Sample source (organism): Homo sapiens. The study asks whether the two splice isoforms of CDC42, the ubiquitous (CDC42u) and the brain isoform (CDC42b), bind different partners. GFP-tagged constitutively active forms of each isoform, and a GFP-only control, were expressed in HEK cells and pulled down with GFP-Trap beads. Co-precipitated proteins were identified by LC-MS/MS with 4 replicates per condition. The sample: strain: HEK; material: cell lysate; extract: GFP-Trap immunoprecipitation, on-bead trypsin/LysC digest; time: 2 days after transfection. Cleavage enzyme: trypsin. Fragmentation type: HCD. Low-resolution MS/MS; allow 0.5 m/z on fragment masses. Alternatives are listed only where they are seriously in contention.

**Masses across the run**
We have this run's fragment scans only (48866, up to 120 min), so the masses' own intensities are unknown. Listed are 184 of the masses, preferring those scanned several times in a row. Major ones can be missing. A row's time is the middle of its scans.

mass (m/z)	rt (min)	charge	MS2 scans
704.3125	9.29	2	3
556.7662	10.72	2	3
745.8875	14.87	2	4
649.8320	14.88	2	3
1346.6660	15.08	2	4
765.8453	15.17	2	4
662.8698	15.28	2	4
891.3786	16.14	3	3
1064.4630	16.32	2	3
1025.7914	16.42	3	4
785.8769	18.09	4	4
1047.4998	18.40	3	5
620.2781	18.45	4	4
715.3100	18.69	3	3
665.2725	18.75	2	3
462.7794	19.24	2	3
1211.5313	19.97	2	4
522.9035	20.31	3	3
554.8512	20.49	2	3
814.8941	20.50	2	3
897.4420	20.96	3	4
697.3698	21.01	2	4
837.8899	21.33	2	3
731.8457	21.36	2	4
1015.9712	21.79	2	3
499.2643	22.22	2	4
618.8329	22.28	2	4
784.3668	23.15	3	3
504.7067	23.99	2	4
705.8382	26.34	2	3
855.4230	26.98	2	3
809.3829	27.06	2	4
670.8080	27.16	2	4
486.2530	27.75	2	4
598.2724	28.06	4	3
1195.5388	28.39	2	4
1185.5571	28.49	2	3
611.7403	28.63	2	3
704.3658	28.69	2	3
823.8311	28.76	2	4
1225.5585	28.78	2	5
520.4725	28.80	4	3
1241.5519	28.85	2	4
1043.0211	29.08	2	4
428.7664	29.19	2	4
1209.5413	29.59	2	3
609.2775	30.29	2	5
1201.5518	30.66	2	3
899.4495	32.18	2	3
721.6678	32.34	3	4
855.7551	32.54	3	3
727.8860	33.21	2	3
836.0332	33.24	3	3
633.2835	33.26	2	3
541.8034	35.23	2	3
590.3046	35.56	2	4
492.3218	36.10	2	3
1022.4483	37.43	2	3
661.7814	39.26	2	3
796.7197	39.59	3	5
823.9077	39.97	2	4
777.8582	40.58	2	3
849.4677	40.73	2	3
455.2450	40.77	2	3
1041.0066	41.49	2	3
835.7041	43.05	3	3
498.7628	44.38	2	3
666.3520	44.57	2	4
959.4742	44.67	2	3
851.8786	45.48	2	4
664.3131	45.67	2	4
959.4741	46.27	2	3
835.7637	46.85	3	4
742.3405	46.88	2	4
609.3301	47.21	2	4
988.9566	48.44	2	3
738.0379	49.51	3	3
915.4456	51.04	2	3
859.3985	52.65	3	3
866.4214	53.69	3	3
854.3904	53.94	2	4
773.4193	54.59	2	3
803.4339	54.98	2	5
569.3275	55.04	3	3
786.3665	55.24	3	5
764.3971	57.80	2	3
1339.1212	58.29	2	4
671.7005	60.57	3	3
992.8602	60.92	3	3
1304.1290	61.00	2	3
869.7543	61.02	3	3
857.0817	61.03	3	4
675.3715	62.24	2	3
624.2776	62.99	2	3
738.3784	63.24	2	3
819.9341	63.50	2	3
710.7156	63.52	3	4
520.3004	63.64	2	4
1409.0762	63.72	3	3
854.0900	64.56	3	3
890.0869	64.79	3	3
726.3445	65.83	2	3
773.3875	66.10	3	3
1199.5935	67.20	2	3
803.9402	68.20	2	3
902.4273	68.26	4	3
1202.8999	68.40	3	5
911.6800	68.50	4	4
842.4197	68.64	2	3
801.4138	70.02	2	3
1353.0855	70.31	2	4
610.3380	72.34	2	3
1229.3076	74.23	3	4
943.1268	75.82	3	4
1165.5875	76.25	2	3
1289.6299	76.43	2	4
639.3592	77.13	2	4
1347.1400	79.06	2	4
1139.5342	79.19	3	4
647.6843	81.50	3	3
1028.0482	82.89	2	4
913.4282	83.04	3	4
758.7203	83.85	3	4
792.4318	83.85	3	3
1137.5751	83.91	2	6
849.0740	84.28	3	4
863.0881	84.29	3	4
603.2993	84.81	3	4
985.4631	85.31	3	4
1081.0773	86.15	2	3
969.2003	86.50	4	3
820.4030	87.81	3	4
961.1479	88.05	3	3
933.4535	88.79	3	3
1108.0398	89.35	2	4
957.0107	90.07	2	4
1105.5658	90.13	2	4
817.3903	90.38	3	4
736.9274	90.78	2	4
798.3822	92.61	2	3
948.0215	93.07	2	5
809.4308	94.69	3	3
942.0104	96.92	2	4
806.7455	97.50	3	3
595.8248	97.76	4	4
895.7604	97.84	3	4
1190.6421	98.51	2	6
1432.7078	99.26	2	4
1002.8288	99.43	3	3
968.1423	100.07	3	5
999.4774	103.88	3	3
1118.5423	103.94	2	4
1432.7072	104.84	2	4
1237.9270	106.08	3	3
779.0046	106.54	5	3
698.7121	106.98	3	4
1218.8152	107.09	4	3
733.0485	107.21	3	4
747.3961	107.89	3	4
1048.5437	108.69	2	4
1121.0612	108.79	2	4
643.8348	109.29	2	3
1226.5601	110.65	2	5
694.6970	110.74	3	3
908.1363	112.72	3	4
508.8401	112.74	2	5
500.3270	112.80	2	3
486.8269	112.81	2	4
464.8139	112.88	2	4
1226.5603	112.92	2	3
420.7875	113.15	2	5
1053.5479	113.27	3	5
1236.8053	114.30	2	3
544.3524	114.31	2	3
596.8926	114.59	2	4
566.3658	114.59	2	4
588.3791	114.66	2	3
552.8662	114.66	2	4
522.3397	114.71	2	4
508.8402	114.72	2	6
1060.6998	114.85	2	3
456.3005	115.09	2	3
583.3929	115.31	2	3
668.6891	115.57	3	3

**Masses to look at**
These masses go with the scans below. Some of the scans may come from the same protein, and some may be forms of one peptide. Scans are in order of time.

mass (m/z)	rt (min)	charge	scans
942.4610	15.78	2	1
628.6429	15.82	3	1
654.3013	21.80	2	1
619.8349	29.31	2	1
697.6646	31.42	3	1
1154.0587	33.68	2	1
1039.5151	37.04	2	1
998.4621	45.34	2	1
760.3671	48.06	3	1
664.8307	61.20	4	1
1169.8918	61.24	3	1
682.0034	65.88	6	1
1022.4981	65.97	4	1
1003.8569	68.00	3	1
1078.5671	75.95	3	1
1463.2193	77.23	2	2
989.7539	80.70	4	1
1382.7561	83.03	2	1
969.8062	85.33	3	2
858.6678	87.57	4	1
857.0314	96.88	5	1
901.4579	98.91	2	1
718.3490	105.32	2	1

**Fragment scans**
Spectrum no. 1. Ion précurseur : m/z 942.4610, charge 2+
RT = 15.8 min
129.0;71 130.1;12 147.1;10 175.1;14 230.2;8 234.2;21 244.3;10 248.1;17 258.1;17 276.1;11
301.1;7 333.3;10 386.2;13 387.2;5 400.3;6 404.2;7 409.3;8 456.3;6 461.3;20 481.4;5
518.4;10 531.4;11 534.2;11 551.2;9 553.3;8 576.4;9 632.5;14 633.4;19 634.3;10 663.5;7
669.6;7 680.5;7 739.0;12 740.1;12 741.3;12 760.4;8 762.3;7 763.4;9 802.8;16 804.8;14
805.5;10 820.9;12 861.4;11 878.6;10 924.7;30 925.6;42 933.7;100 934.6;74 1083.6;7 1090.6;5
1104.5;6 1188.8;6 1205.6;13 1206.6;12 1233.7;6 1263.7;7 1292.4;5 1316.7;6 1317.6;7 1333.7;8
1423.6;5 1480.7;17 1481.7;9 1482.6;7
Ranked matches: {"QFKFQDDNVEGDKVSK": "99%"}
Protein: Nuclear pore complex protein Nup205 (NUP205, Q92621)
What each peak is:
147.1 y1
234.2 y2
333.3 y3
461.3 y4
576.4 y5
633.4 y6
762.3 y7
861.4 y8
1090.6 y10
1205.6 y11
1333.7 y12
1480.7 y13
878.6 y15^2+
276.1 b2
404.2 b3
551.2 b4
1423.6 b12
129.0 y1-H2O
1316.7 y12-NH3
258.1 b2-H2O
386.2 b3-H2O
534.2 b4-NH3
1104.5 b9-H2O
1233.7 b10-H2O
248.1 a2
933.7 precursor-H2O^2+
634.3 y6 13C
1206.6 y11 13C
1317.6 y12-NH3 13C
1481.7 y13 13C

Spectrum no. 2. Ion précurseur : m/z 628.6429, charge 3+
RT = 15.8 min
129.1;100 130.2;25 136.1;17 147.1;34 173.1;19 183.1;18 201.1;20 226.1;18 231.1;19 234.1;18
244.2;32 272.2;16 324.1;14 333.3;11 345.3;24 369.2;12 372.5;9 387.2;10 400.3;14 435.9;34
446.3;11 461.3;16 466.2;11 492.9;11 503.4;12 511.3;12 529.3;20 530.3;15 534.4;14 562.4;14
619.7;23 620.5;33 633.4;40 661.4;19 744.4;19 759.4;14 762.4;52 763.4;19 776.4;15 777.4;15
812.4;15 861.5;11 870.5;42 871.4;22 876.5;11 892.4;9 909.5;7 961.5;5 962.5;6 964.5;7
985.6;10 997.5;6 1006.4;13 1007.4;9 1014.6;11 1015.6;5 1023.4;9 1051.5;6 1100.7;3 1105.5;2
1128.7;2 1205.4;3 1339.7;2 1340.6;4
Same neutral mass as scan 1, in a different charge state and at about the same time. Recurring here: that scan's y1, y2, y3, y4, y6, y7, y8 and y11.
Ranked matches: {"QFKFQDDNVEGDKVSK": "99%"}
Protein: Nuclear pore complex protein Nup205 (NUP205, Q92621)
What each peak is:
147.1 y1
234.1 y2
333.3 y3
461.3 y4
231.1 y4^2+
633.4 y6
762.4 y7
861.5 y8
1205.4 y11
909.5 b7
1023.4 b8
129.1 y1-H2O
744.4 y7-H2O
387.2 b3-NH3
661.4 b5-H2O
892.4 b7-NH3
1006.4 b8-NH3
503.4 b8-H2O^2+
1105.5 b9-NH3
776.4 b13^2+ or b6-H2O
763.4 y7 13C
1007.4 b8-NH3 13C

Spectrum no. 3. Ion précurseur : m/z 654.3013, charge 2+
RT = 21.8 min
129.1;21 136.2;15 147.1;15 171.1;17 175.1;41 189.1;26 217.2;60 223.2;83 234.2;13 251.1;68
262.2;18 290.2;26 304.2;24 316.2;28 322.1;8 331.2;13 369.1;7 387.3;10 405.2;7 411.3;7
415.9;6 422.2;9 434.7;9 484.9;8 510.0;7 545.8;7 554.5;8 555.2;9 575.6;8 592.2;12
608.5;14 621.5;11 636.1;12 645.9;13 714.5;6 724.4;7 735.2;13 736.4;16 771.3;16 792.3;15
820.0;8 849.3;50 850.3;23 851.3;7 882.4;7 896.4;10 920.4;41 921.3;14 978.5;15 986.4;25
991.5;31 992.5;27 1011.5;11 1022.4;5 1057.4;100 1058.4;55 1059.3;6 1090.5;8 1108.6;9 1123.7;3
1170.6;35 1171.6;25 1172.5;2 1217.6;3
Ranked matches: {"HLASQYWGCSR": "90%"}
Protein: TBC1 domain family member 9B (TBC1D9B, Q66K14)
What each peak is:
175.1 y1
262.2 y2
422.2 y4
771.3 y6
986.4 y8
1057.4 y9
1170.6 y10
251.1 b2
322.1 b3
405.2 y4-NH3
882.4 y7-NH3
484.9 y8-H2O^2+
304.2 b3-H2O
223.2 a2
136.2 imm Y
1058.4 y9 13C
1171.6 y10 13C

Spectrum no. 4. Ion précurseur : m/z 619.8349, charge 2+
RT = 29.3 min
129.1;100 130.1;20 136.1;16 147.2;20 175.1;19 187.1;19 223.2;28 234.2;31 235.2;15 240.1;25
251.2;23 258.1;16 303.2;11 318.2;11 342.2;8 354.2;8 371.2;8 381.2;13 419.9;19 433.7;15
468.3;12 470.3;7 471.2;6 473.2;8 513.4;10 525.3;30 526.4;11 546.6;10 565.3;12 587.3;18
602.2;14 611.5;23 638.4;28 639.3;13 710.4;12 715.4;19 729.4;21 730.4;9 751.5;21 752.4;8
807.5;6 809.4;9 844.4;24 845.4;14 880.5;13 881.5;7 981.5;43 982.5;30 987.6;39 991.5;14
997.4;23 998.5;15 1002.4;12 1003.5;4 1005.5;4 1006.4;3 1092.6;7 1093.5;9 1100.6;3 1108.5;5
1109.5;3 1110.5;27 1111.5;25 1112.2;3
Ranked matches: {"KETELLGSFSK": "99%"}
Protein: Protein diaphanous homolog 3 (DIAPH3, Q9NSV4)
What each peak is:
147.2 y1
234.2 y2
381.2 y3
468.3 y4
525.3 y5
638.4 y6
751.5 y7
880.5 y8
981.5 y9
1110.5 y10
258.1 b2
1005.5 b9
129.1 y1-H2O
1093.5 y10-NH3
240.1 b2-H2O
342.2 b3-NH3
470.3 b4-H2O
987.6 b9-H2O
526.4 y5 13C
639.3 y6 13C
752.4 y7 13C
881.5 y8 13C
982.5 y9 13C
1006.4 b9 13C

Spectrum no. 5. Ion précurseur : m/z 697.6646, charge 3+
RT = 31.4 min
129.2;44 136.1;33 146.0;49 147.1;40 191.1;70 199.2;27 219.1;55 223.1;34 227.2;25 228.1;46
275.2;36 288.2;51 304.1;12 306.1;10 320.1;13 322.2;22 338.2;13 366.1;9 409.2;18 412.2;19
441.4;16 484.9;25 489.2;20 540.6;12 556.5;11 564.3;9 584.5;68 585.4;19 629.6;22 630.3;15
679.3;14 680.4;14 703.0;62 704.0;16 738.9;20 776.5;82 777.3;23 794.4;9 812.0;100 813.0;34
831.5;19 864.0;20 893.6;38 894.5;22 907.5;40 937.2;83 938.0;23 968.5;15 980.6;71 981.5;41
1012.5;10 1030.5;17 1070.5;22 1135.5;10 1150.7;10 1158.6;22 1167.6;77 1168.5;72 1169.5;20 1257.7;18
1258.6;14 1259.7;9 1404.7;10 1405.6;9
Ranked matches: {"MSSYAFFVQTCREEHKK": "90%"}
Protein: High mobility group protein B1 (HMGB1, P09429) (or a close relative)
What each peak is:
275.2 y2
412.2 y3
1030.5 y8
1158.6 y9
1257.7 y10
629.6 y10^2+
1404.7 y11
703.0 y11^2+
776.5 y12^2+
812.0 y13^2+
893.6 y14^2+
937.2 y15^2+
980.6 y16^2+
219.1 b2
306.1 b3
129.2 y1-H2O
288.2 b3-H2O
831.5 b14-H2O^2+
191.1 a2
136.1 imm Y
1258.6 y10 13C
1405.6 y11 13C

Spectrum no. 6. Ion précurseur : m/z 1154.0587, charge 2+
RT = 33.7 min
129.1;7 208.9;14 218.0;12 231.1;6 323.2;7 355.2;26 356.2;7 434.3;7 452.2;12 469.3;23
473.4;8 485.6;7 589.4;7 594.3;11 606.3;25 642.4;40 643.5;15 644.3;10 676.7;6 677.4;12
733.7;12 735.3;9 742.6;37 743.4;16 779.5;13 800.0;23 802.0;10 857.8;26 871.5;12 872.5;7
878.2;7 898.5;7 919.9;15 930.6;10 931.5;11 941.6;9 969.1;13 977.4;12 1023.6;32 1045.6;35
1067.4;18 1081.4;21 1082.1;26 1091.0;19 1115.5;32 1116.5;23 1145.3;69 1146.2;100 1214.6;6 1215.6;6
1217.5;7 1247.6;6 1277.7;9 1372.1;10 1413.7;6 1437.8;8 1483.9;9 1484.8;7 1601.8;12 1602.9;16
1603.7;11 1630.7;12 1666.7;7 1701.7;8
Ranked matches: {"VMTFDDDIRVPFGHAHNHAK": "99%"}
Protein: Armadillo repeat-containing protein 6 (ARMC6, Q6NXE6)
What each peak is:
218.0 y2
355.2 y3
469.3 y4
606.3 y5
677.4 y6
871.5 y8
1115.5 y10
1214.6 y11
1483.9 y13
742.6 y13^2+
800.0 y14^2+
857.8 y15^2+
231.1 b2
594.3 b5
1630.7 b14
1701.7 b15
1045.6 b18^2+
129.1 y1-H2O
452.2 y4-NH3
589.4 y5-NH3
1145.3 precursor-H2O^2+
356.2 y3 13C
872.5 y8 13C
1116.5 y10 13C
1215.6 y11 13C
1484.8 y13 13C

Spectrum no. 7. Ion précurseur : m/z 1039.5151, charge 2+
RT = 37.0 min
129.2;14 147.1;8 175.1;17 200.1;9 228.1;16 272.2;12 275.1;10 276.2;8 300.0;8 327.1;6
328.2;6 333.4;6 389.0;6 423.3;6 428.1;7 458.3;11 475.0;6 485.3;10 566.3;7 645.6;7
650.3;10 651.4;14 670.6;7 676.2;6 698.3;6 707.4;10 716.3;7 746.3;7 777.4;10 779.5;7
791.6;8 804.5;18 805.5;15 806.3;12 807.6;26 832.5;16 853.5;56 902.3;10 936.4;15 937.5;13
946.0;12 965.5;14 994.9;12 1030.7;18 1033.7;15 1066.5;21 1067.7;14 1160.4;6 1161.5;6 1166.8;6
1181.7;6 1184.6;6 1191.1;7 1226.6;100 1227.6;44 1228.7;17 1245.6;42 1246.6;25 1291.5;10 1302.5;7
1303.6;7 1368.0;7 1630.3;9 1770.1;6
Ranked matches: unidentified

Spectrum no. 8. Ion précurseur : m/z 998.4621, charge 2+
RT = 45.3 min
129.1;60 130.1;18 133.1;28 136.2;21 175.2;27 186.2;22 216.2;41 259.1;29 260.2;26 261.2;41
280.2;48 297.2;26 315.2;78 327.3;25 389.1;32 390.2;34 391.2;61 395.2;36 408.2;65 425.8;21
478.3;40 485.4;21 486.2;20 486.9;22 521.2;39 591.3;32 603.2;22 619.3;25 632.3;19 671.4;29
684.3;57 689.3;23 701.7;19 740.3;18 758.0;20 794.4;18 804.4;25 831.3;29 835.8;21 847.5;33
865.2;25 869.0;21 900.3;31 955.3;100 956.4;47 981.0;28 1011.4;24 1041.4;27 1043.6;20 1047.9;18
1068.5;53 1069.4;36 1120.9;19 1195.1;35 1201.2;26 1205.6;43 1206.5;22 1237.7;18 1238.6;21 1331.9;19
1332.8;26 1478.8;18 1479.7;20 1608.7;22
Ranked matches: {"MKEESWHIHFFEYGR": "99%"}
Protein: TBC1 domain family member 9B (TBC1D9B, Q66K14)
What each peak is:
175.2 y1
395.2 y3
671.4 y5
955.3 y7
478.3 y7^2+
1068.5 y8
1205.6 y9
1478.8 y11
740.3 y11^2+
804.4 y12^2+
869.0 y13^2+
260.2 b2
389.1 b3
1041.4 b8
521.2 b8^2+
136.2 imm Y
956.4 y7 13C
1069.4 y8 13C
1206.5 y9 13C
1479.7 y11 13C

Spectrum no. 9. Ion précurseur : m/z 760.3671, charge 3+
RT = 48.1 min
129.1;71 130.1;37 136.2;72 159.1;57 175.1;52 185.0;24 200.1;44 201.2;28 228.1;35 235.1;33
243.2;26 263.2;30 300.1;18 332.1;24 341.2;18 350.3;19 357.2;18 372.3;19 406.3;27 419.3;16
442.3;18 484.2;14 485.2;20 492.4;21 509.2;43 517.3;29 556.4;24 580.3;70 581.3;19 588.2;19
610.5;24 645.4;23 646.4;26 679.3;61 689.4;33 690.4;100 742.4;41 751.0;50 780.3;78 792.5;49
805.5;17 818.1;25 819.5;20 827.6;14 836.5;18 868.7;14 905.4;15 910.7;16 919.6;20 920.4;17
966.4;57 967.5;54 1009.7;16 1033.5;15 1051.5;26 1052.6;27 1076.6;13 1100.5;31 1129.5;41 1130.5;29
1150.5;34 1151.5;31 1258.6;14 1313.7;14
Ranked matches: {"ILHQTQDSQVYWTVACGSSR": "90%"}
Protein: TBC1 domain family member 9B (TBC1D9B, Q66K14)
What each peak is:
175.1 y1
406.3 y4
509.2 y5
580.3 y6
679.3 y7
780.3 y8
966.4 y9
1129.5 y10
492.4 b4
836.5 b7
1051.5 b9
1150.5 b10
1313.7 b11
1009.7 b18^2+
332.1 y3-NH3
556.4 y10-H2O^2+
905.4 b8-H2O
1033.5 b9-H2O
136.2 imm Y
159.1 imm W
581.3 y6 13C
1130.5 y10 13C
1151.5 b10 13C

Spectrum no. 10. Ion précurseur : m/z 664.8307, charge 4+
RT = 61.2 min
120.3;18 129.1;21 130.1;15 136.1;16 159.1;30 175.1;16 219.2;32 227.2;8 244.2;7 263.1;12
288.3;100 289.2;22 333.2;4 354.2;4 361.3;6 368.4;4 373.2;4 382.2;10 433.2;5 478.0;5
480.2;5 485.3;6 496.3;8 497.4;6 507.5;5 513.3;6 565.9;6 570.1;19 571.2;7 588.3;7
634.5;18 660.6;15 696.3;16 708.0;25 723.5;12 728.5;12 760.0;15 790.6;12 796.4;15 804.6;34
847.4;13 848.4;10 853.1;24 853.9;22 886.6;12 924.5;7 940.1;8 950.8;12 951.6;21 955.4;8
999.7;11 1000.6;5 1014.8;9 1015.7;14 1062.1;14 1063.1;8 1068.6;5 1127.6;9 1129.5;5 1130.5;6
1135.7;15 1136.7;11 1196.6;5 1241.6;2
Ranked matches: {"VFDEHKEEDLFELSHRLEDIR": "99%"}
Protein: Protein diaphanous homolog 3 (DIAPH3, Q9NSV4)
What each peak is:
175.1 y1
288.3 y2
513.3 y8^2+
570.1 y9^2+
708.0 y11^2+
886.6 y14^2+
950.8 y15^2+
853.1 y20^3+
1129.5 b9
760.0 b12^2+
1127.6 b18^2+
790.6 b19^3+
1241.6 b20^2+
1196.6 y19-H2O^2+
219.2 a2
634.5 y10^2+ or y15^3+
660.6 precursor-H2O^4+
120.3 imm F

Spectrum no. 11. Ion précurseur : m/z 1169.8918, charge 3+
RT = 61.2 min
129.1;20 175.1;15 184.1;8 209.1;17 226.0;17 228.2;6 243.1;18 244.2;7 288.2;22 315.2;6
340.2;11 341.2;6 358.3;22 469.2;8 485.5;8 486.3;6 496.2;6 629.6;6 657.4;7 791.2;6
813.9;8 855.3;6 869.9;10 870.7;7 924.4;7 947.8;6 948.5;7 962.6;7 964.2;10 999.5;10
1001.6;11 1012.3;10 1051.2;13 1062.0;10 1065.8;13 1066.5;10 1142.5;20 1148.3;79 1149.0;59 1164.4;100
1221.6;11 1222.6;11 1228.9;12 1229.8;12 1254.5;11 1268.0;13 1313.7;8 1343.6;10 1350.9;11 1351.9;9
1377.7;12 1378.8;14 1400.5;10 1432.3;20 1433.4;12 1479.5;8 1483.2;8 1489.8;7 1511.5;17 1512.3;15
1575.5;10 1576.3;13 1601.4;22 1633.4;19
Ranked matches: {"AHSPMIAVGSDDSSPNAMAKVQIFEYNENTRK": "80%"}
What each peak is:
924.4 y7
1313.7 y10
657.4 y10^2+
870.7 y14^2+
1221.6 y21^2+
1350.9 y24^2+
1400.5 y25^2+
209.1 b2
1066.5 b11
129.1 y1-H2O
962.6 y16-H2O^2+
496.2 a5

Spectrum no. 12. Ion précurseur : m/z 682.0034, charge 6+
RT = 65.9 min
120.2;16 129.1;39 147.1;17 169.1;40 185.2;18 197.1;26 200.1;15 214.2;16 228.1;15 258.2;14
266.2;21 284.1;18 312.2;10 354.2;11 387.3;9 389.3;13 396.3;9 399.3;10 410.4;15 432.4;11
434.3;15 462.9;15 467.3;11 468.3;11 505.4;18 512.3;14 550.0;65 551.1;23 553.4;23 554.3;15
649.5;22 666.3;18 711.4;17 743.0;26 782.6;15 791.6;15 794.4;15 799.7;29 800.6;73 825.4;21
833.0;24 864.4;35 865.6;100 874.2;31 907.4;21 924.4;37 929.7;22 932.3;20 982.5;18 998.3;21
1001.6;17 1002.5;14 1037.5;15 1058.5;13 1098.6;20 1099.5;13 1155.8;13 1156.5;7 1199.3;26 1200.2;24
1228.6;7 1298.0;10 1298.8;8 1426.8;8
Ranked matches: {"VNGSSHVENIQGAGGSPVSWEHFFHSLMLYHEHLRK": "90%"}
Protein: Nuclear pore complex protein Nup205 (NUP205, Q92621)
What each peak is:
147.1 y1
553.4 y4
410.4 y6^2+
1426.8 y11
782.6 y12^2+
929.7 y14^2+
1155.8 y17^2+
1199.3 y18^2+
833.0 y19^3+
865.6 y20^3+
932.3 y23^3+
214.2 b2
924.4 b9
462.9 b9^2+
1037.5 b10
129.1 y1-H2O
399.3 y3-NH3
197.1 b2-NH3
907.4 b9-NH3 or y22-H2O^3+
982.5 y7 or b20^2+
998.3 y15^2+ or b28^3+
120.2 imm F

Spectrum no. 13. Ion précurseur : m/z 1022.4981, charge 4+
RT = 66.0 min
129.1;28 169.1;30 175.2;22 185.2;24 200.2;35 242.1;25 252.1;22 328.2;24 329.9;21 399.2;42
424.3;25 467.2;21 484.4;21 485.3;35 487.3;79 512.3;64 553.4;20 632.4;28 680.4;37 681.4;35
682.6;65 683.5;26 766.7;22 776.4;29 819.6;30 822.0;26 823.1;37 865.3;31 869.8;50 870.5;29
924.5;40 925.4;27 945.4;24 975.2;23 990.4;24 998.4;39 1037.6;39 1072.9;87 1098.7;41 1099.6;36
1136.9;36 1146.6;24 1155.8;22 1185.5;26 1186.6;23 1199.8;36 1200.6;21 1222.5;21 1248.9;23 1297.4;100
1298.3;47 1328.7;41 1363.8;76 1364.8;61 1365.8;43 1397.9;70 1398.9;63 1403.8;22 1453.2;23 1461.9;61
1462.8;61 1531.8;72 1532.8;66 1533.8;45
Same neutral mass as scan 12, at another charge and at about the same time. Recurring here: scan 12's b9, b10, y4, y17^2+ and y20^3+.
Ranked matches: {"VNGSSHVENIQGAGGSPVSWEHFFHSLMLYHEHLRK": "90%"}
Protein: Nuclear pore complex protein Nup205 (NUP205, Q92621)
What each peak is:
553.4 y4
682.6 y5
819.6 y6
1155.8 y17^2+
1248.9 y19^2+
1297.4 y20^2+
865.3 y20^3+
1397.9 y23^2+
1461.9 y25^2+
975.2 y25^3+
924.5 b9
1037.6 b10
1222.5 b12
129.1 y1-H2O
998.4 b28^3+ or y15^2+
683.5 y5 13C
925.4 b9 13C

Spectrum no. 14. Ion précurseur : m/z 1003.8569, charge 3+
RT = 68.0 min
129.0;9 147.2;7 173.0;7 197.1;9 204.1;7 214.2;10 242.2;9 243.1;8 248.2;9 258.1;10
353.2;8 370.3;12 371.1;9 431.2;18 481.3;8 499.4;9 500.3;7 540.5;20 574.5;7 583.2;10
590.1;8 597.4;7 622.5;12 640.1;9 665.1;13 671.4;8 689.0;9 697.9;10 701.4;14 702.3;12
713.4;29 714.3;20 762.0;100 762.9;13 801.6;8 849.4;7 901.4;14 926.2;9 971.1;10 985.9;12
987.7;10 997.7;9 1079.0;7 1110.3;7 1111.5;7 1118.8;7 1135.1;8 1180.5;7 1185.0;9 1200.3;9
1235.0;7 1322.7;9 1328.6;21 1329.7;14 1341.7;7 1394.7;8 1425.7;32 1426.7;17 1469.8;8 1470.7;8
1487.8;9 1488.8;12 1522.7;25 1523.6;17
Ranked matches: {"QLQQLEKELETFPPPEDLHDKFVTK": "99%"}
Protein: Protein diaphanous homolog 3 (DIAPH3, Q9NSV4)
What each peak is:
147.2 y1
248.2 y2
622.5 y5
987.7 y8
1328.6 y11
665.1 y11^2+
1425.7 y12
713.4 y12^2+
1522.7 y13
762.0 y13^2+
1200.3 y20^2+
242.2 b2
370.3 b3
997.7 b8
499.4 b8^2+
1487.8 b12
129.0 y1-H2O
353.2 b3-NH3
481.3 b4-NH3
1322.7 b11-H2O
1469.8 b12-H2O
214.2 a2
1329.7 y11 13C
1426.7 y12 13C
1523.6 y13 13C

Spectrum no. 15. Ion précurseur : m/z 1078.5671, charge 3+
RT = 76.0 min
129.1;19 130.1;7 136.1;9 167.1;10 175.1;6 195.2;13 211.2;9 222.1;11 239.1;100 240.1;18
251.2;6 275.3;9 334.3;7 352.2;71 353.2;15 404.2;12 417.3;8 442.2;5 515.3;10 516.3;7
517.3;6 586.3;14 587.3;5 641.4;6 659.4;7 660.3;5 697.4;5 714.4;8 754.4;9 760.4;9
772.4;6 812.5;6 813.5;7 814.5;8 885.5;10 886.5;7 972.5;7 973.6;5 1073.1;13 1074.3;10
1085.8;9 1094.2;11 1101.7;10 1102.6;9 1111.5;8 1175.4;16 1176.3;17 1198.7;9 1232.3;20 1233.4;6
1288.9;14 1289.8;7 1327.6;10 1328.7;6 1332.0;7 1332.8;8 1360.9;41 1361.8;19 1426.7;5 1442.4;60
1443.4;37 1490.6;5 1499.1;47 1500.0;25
Ranked matches: {"THLYGSLLYYLQIAQRPDEPDTLEAAKK": "90%"}
Protein: Nuclear pore complex protein Nup205 (NUP205, Q92621)
What each peak is:
275.3 y2
417.3 y4
760.4 y7
972.5 y9
1101.7 y10
1175.4 y20^2+
1332.0 y23^2+
239.1 b2
352.2 b3
515.3 b4
772.4 b7
885.5 b8
129.1 y1-H2O
1198.7 y11-H2O
334.3 b3-H2O
754.4 b7-H2O
211.2 a2
136.1 imm Y
353.2 b3 13C
886.5 b8 13C
973.6 y9 13C

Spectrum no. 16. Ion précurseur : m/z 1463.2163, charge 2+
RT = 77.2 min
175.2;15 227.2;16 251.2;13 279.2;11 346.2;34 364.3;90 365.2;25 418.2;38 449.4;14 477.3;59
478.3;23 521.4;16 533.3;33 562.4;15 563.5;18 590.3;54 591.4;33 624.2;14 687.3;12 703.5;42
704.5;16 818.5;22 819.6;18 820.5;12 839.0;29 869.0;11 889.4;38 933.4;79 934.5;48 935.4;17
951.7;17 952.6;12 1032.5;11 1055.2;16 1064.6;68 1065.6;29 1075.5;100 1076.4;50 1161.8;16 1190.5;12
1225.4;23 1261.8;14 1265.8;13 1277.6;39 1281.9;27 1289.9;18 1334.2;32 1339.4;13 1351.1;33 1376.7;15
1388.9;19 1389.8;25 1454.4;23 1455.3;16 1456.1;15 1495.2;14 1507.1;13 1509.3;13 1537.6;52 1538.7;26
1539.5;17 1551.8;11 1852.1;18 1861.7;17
Ranked matches: {"LLHLLLDDMPVKPYSDGEGGIEDENR": "99%"}
Protein: Nuclear pore complex protein Nup205 (NUP205, Q92621)
What each peak is:
175.2 y1
418.2 y3
533.3 y4
889.4 y8
1075.5 y10
1190.5 y11
1277.6 y12
1537.6 y14
1861.7 y17
1225.4 y22^2+
1281.9 y23^2+
227.2 b2
364.3 b3
477.3 b4
590.3 b5
703.5 b6
818.5 b7
933.4 b8
1064.6 b9
1161.8 b10
1388.9 b12
346.2 b3-H2O
449.4 a4
562.4 a5
1454.4 precursor-H2O^2+
365.2 b3 13C
478.3 b4 13C
704.5 b6 13C
934.5 b8 13C
1065.6 b9 13C
1076.4 y10 13C
1538.7 y14 13C

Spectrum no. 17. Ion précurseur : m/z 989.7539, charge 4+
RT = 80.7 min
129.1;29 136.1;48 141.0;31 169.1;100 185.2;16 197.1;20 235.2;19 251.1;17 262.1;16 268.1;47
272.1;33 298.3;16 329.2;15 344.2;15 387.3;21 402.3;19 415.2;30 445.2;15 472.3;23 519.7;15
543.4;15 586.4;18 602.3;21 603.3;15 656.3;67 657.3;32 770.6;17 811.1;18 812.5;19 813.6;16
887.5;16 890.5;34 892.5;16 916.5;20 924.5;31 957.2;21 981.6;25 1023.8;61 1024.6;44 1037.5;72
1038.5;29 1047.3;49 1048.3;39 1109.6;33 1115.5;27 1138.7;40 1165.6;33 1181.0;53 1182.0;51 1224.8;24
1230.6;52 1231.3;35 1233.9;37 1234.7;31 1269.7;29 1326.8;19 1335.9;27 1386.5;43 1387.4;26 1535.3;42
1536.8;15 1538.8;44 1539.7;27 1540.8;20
Ranked matches: {"APVFGASWAPLSPHASGSLPSVYHPYIQPQGVPPAESR as its M+1 isotope": "80%", "APVFGASWAPLSPHASGSLPSVYHPYIQPQ(+0.98)GVPPAESR": "5%"}
Protein: Homeobox protein Hox-B9 (HOXB9, P17482)
What each peak is (first sequence):
262.1 y2
656.3 y6
812.5 y8
1037.5 y10
519.7 y10^2+
1165.6 y11
1538.8 y14
1233.9 y23^2+
1386.5 y26^2+
924.5 y26^3+
1023.8 y29^3+
1047.3 y30^3+
169.1 b2
268.1 b3
415.2 b4
472.3 b5
543.4 b6
887.5 b9
445.2 y4-NH3
1224.8 y23-H2O^2+
251.1 b3-NH3
957.2 b20-H2O^2+
141.0 a2
387.3 a4
602.3 a7
136.1 imm Y
657.3 y6 13C
1038.5 y10 13C
1539.7 y14 13C

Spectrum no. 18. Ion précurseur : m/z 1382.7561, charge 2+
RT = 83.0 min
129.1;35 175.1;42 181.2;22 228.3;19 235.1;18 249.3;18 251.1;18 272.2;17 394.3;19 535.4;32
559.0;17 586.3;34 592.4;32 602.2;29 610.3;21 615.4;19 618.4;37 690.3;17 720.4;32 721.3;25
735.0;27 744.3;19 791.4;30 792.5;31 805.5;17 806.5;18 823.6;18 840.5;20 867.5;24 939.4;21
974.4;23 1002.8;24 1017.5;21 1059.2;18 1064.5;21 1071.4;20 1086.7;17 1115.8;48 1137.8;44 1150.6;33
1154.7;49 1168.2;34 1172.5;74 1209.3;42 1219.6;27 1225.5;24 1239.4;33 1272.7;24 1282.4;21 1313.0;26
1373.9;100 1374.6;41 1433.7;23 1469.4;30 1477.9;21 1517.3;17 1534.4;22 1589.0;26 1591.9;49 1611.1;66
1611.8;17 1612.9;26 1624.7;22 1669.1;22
Ranked matches: {"NLVAHGQAFSKPILDLGAEALIMQAR as its M+1 isotope": "60%", "NLVAHGQ(+0.98)AFSKPILDLGAEALIMQAR": "35%"}
The extra dalton could be deamidation or an isotope peak.
Protein: Armadillo repeat-containing protein 6 (ARMC6, Q6NXE6)
What each peak is (first sequence):
175.1 y1
618.4 y5
1172.5 y11
1611.1 y15
1086.7 y20^2+
228.3 b2
535.4 b5
592.4 b6
720.4 b7
791.4 b8
1591.9 b15

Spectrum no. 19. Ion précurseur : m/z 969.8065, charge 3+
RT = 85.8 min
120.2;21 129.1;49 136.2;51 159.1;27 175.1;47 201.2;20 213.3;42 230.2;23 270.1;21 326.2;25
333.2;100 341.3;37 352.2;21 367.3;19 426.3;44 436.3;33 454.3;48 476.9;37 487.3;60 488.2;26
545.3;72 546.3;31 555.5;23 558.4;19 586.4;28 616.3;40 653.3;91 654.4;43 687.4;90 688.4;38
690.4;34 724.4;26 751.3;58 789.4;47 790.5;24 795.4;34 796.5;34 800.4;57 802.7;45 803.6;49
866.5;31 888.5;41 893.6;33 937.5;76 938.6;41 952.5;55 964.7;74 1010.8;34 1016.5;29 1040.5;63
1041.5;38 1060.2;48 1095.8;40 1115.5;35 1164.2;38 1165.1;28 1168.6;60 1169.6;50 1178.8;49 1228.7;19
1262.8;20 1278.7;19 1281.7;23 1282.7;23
Ranked matches: {"GFFTQHAVQVFNSYIQCHLAAPDGTR": "90%"}
Protein: Exportin-4 (XPO4, Q9C0E2)
What each peak is:
175.1 y1
333.2 y3
545.3 y5
616.3 y6
687.4 y7
800.4 y8
937.5 y9
1040.5 y10
1168.6 y11
1281.7 y12
1010.8 y18^2+
1060.2 y19^2+
1095.8 y20^2+
1164.2 y21^2+
1278.7 y23^2+
352.2 b3
789.4 b7
888.5 b8
1016.5 b9
1115.5 b10
558.4 b10^2+
120.2 imm F
136.2 imm Y
546.3 y5 13C
688.4 y7 13C
790.5 b7 13C
938.6 y9 13C
1041.5 y10 13C
1169.6 y11 13C

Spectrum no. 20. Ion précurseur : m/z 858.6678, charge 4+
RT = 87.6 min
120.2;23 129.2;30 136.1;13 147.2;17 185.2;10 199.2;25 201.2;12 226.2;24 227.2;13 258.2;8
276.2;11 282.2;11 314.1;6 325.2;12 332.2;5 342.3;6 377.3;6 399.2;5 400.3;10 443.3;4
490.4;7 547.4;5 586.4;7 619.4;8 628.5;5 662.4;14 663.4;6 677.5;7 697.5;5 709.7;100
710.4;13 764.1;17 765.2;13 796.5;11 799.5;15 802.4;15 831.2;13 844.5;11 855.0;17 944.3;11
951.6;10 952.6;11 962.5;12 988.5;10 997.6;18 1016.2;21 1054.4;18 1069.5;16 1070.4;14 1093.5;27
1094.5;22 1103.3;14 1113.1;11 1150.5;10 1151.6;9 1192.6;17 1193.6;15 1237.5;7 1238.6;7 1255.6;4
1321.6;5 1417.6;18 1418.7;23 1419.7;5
Ranked matches: {"LLDENKDSLINFKEFVTGMSGMYHGDLTEK": "99%"}
Protein: TBC1 domain family member 9B (TBC1D9B, Q66K14)
What each peak is:
147.2 y1
276.2 y2
377.3 y3
490.4 y4
662.4 y6
799.5 y7
400.3 y7^2+
962.5 y8
1093.5 y9
547.4 y9^2+
1150.5 y10
1237.5 y11
764.1 y14^2+
951.6 y17^2+
677.5 y18^3+
802.4 y21^3+
1069.5 y28^3+
342.3 b3
1255.6 b11
628.5 b11^2+
129.2 y1-H2O
258.2 y2-H2O
199.2 a2
314.1 a3
443.3 a4
120.2 imm F
136.1 imm Y
663.4 y6 13C
1094.5 y9 13C
1151.6 y10 13C

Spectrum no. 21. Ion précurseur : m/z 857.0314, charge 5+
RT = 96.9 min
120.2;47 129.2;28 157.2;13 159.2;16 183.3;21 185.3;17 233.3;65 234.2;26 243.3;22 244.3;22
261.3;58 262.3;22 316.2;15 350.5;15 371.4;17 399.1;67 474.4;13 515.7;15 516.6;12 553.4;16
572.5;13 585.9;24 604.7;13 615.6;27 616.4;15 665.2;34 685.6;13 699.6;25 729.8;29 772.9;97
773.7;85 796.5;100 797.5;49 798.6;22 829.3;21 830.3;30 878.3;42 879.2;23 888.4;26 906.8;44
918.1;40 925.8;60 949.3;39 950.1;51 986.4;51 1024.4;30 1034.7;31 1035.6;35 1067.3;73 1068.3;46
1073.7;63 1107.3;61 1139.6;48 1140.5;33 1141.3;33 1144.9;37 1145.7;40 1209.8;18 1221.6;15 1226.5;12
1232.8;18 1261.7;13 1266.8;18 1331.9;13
Ranked matches: {"LFVGGLNFNTDEQALEDHFSSFGPISEVVVVKDRETQR as its M+1 isotope": "80%"}
Protein: RNA-binding protein 3 (RBM3, P98179), if the peptide is right
What each peak is:
615.6 y10^2+
665.2 y11^2+
878.3 y15^2+
1067.3 y19^2+
1266.8 y22^2+
925.8 y24^3+
949.3 y25^3+
1144.9 y30^3+
261.3 b2
474.4 b5
157.2 y1-H2O
233.3 a2
120.2 imm F

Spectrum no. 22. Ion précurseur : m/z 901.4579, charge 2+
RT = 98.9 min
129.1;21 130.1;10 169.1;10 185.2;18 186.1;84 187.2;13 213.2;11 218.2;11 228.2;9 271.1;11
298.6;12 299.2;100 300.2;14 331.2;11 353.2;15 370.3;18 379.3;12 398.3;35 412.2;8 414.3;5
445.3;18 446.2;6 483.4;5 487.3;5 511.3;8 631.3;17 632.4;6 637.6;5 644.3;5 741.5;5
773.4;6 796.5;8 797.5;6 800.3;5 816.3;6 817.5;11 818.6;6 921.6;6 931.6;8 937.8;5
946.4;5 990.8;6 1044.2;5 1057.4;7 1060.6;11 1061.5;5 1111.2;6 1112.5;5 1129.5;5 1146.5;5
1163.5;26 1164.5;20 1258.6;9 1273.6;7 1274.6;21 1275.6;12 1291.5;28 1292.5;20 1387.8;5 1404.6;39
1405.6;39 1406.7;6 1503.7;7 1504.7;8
Ranked matches: {"ANLVIQCENWWNLAK": "90%"}
Protein: Exportin-4 (XPO4, Q9C0E2)
What each peak is:
218.2 y2
331.2 y3
445.3 y4
631.3 y5
817.5 y6
931.6 y7
1060.6 y8
1163.5 y9
1291.5 y10
1404.6 y11
1503.7 y12
186.1 b2
299.2 b3
398.3 b4
511.3 b5
129.1 y1-H2O
1146.5 y9-NH3
1273.6 y10-H2O
1274.6 y10-NH3
169.1 b2-NH3
271.1 a3
370.3 a4
483.4 a5
446.2 y4 13C
632.4 y5 13C
818.6 y6 13C
1061.5 y8 13C
1164.5 y9 13C
1275.6 y10-NH3 13C
1292.5 y10 13C
1405.6 y11 13C

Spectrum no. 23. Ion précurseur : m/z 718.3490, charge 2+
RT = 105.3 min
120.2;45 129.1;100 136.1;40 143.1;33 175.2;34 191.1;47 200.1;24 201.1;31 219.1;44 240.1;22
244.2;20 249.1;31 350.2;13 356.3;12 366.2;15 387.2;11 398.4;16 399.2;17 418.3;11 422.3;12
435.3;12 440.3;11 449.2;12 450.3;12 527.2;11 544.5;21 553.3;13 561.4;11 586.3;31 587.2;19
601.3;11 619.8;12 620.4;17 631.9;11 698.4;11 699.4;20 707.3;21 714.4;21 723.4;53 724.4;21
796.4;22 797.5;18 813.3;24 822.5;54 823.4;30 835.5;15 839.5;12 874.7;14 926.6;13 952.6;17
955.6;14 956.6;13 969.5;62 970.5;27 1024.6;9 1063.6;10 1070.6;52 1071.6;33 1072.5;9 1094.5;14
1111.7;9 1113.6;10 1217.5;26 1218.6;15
Ranked matches: {"SMFTFVCGQLFR": "90%"}
Protein: F-box only protein 30 (FBXO30, Q8TB52)
What each peak is:
175.2 y1
435.3 y3
620.4 y5
723.4 y6
822.5 y7
969.5 y8
1070.6 y9
1217.5 y10
219.1 b2
366.2 b3
418.3 y3-NH3
201.1 b2-H2O
449.2 b4-H2O
191.1 a2
586.3 a5
120.2 imm F
724.4 y6 13C
823.4 y7 13C
970.5 y8 13C
1071.6 y9 13C
1218.6 y10 13C

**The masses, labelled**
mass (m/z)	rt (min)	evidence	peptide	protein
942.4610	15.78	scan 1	QFKFQDDNVEGDKVSK	NUP205
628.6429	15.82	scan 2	QFKFQDDNVEGDKVSK	NUP205
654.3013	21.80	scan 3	HLASQYWGCSR	TBC1D9B
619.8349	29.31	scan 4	KETELLGSFSK	DIAPH3
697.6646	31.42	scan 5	MSSYAFFVQTCREEHKK	HMGB1 (or a close relative)
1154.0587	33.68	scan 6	VMTFDDDIRVPFGHAHNHAK	ARMC6
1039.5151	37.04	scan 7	not assigned	-
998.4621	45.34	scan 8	MKEESWHIHFFEYGR	TBC1D9B
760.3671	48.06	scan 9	ILHQTQDSQVYWTVACGSSR	TBC1D9B
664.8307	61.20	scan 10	VFDEHKEEDLFELSHRLEDIR	DIAPH3
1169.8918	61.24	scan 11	AHSPMIAVGSDDSSPNAMAKVQIFEYNENTRK (uncertain)	-
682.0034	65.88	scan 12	VNGSSHVENIQGAGGSPVSWEHFFHSLMLYHEHLRK	NUP205
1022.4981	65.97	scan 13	VNGSSHVENIQGAGGSPVSWEHFFHSLMLYHEHLRK	NUP205
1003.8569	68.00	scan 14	QLQQLEKELETFPPPEDLHDKFVTK	DIAPH3
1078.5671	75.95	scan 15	THLYGSLLYYLQIAQRPDEPDTLEAAKK	NUP205
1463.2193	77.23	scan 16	LLHLLLDDMPVKPYSDGEGGIEDENR	NUP205
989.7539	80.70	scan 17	APVFGASWAPLSPHASGSLPSVYHPYIQPQGVPPAESR as its M+1 isotope (modification uncertain)	HOXB9
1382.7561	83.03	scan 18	NLVAHGQAFSKPILDLGAEALIMQAR as its M+1 isotope (uncertain)	ARMC6
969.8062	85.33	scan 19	GFFTQHAVQVFNSYIQCHLAAPDGTR	XPO4
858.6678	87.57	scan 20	LLDENKDSLINFKEFVTGMSGMYHGDLTEK	TBC1D9B
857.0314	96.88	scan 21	LFVGGLNFNTDEQALEDHFSSFGPISEVVVVKDRETQR as its M+1 isotope (uncertain)	RBM3, if the peptide is right
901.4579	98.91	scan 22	ANLVIQCENWWNLAK	XPO4
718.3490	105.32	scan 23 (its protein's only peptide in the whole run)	SMFTFVCGQLFR	FBXO30 (rests on one peptide)

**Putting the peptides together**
- Scans 1, 2, 12, 13, 15 and 16: 4 peptides of Nuclear pore complex protein Nup205 (NUP205, Q92621). These scans cover residues 536-571, 1139-1164, 1419-1446 and 1730-1745 of its 2012 residues.
- Scans 3, 8, 9 and 20: 4 peptides of TBC1 domain family member 9B (TBC1D9B, Q66K14). These scans cover residues 61-80, 477-491, 831-841 and 890-919 of its 1250 residues.
- Scans 4, 10 and 14: 3 peptides of Protein diaphanous homolog 3 (DIAPH3, Q9NSV4). These scans cover residues 391-411, 928-952 and 1166-1176 of its 1193 residues.
- Scans 6 and 18: 2 peptides of Armadillo repeat-containing protein 6 (ARMC6, Q6NXE6). These scans cover residues 248-267 and 440-465 of its 501 residues.
- Scans 19 and 22: 2 peptides of Exportin-4 (XPO4, Q9C0E2). These scans cover residues 423-448 and 717-731 of its 1151 residues.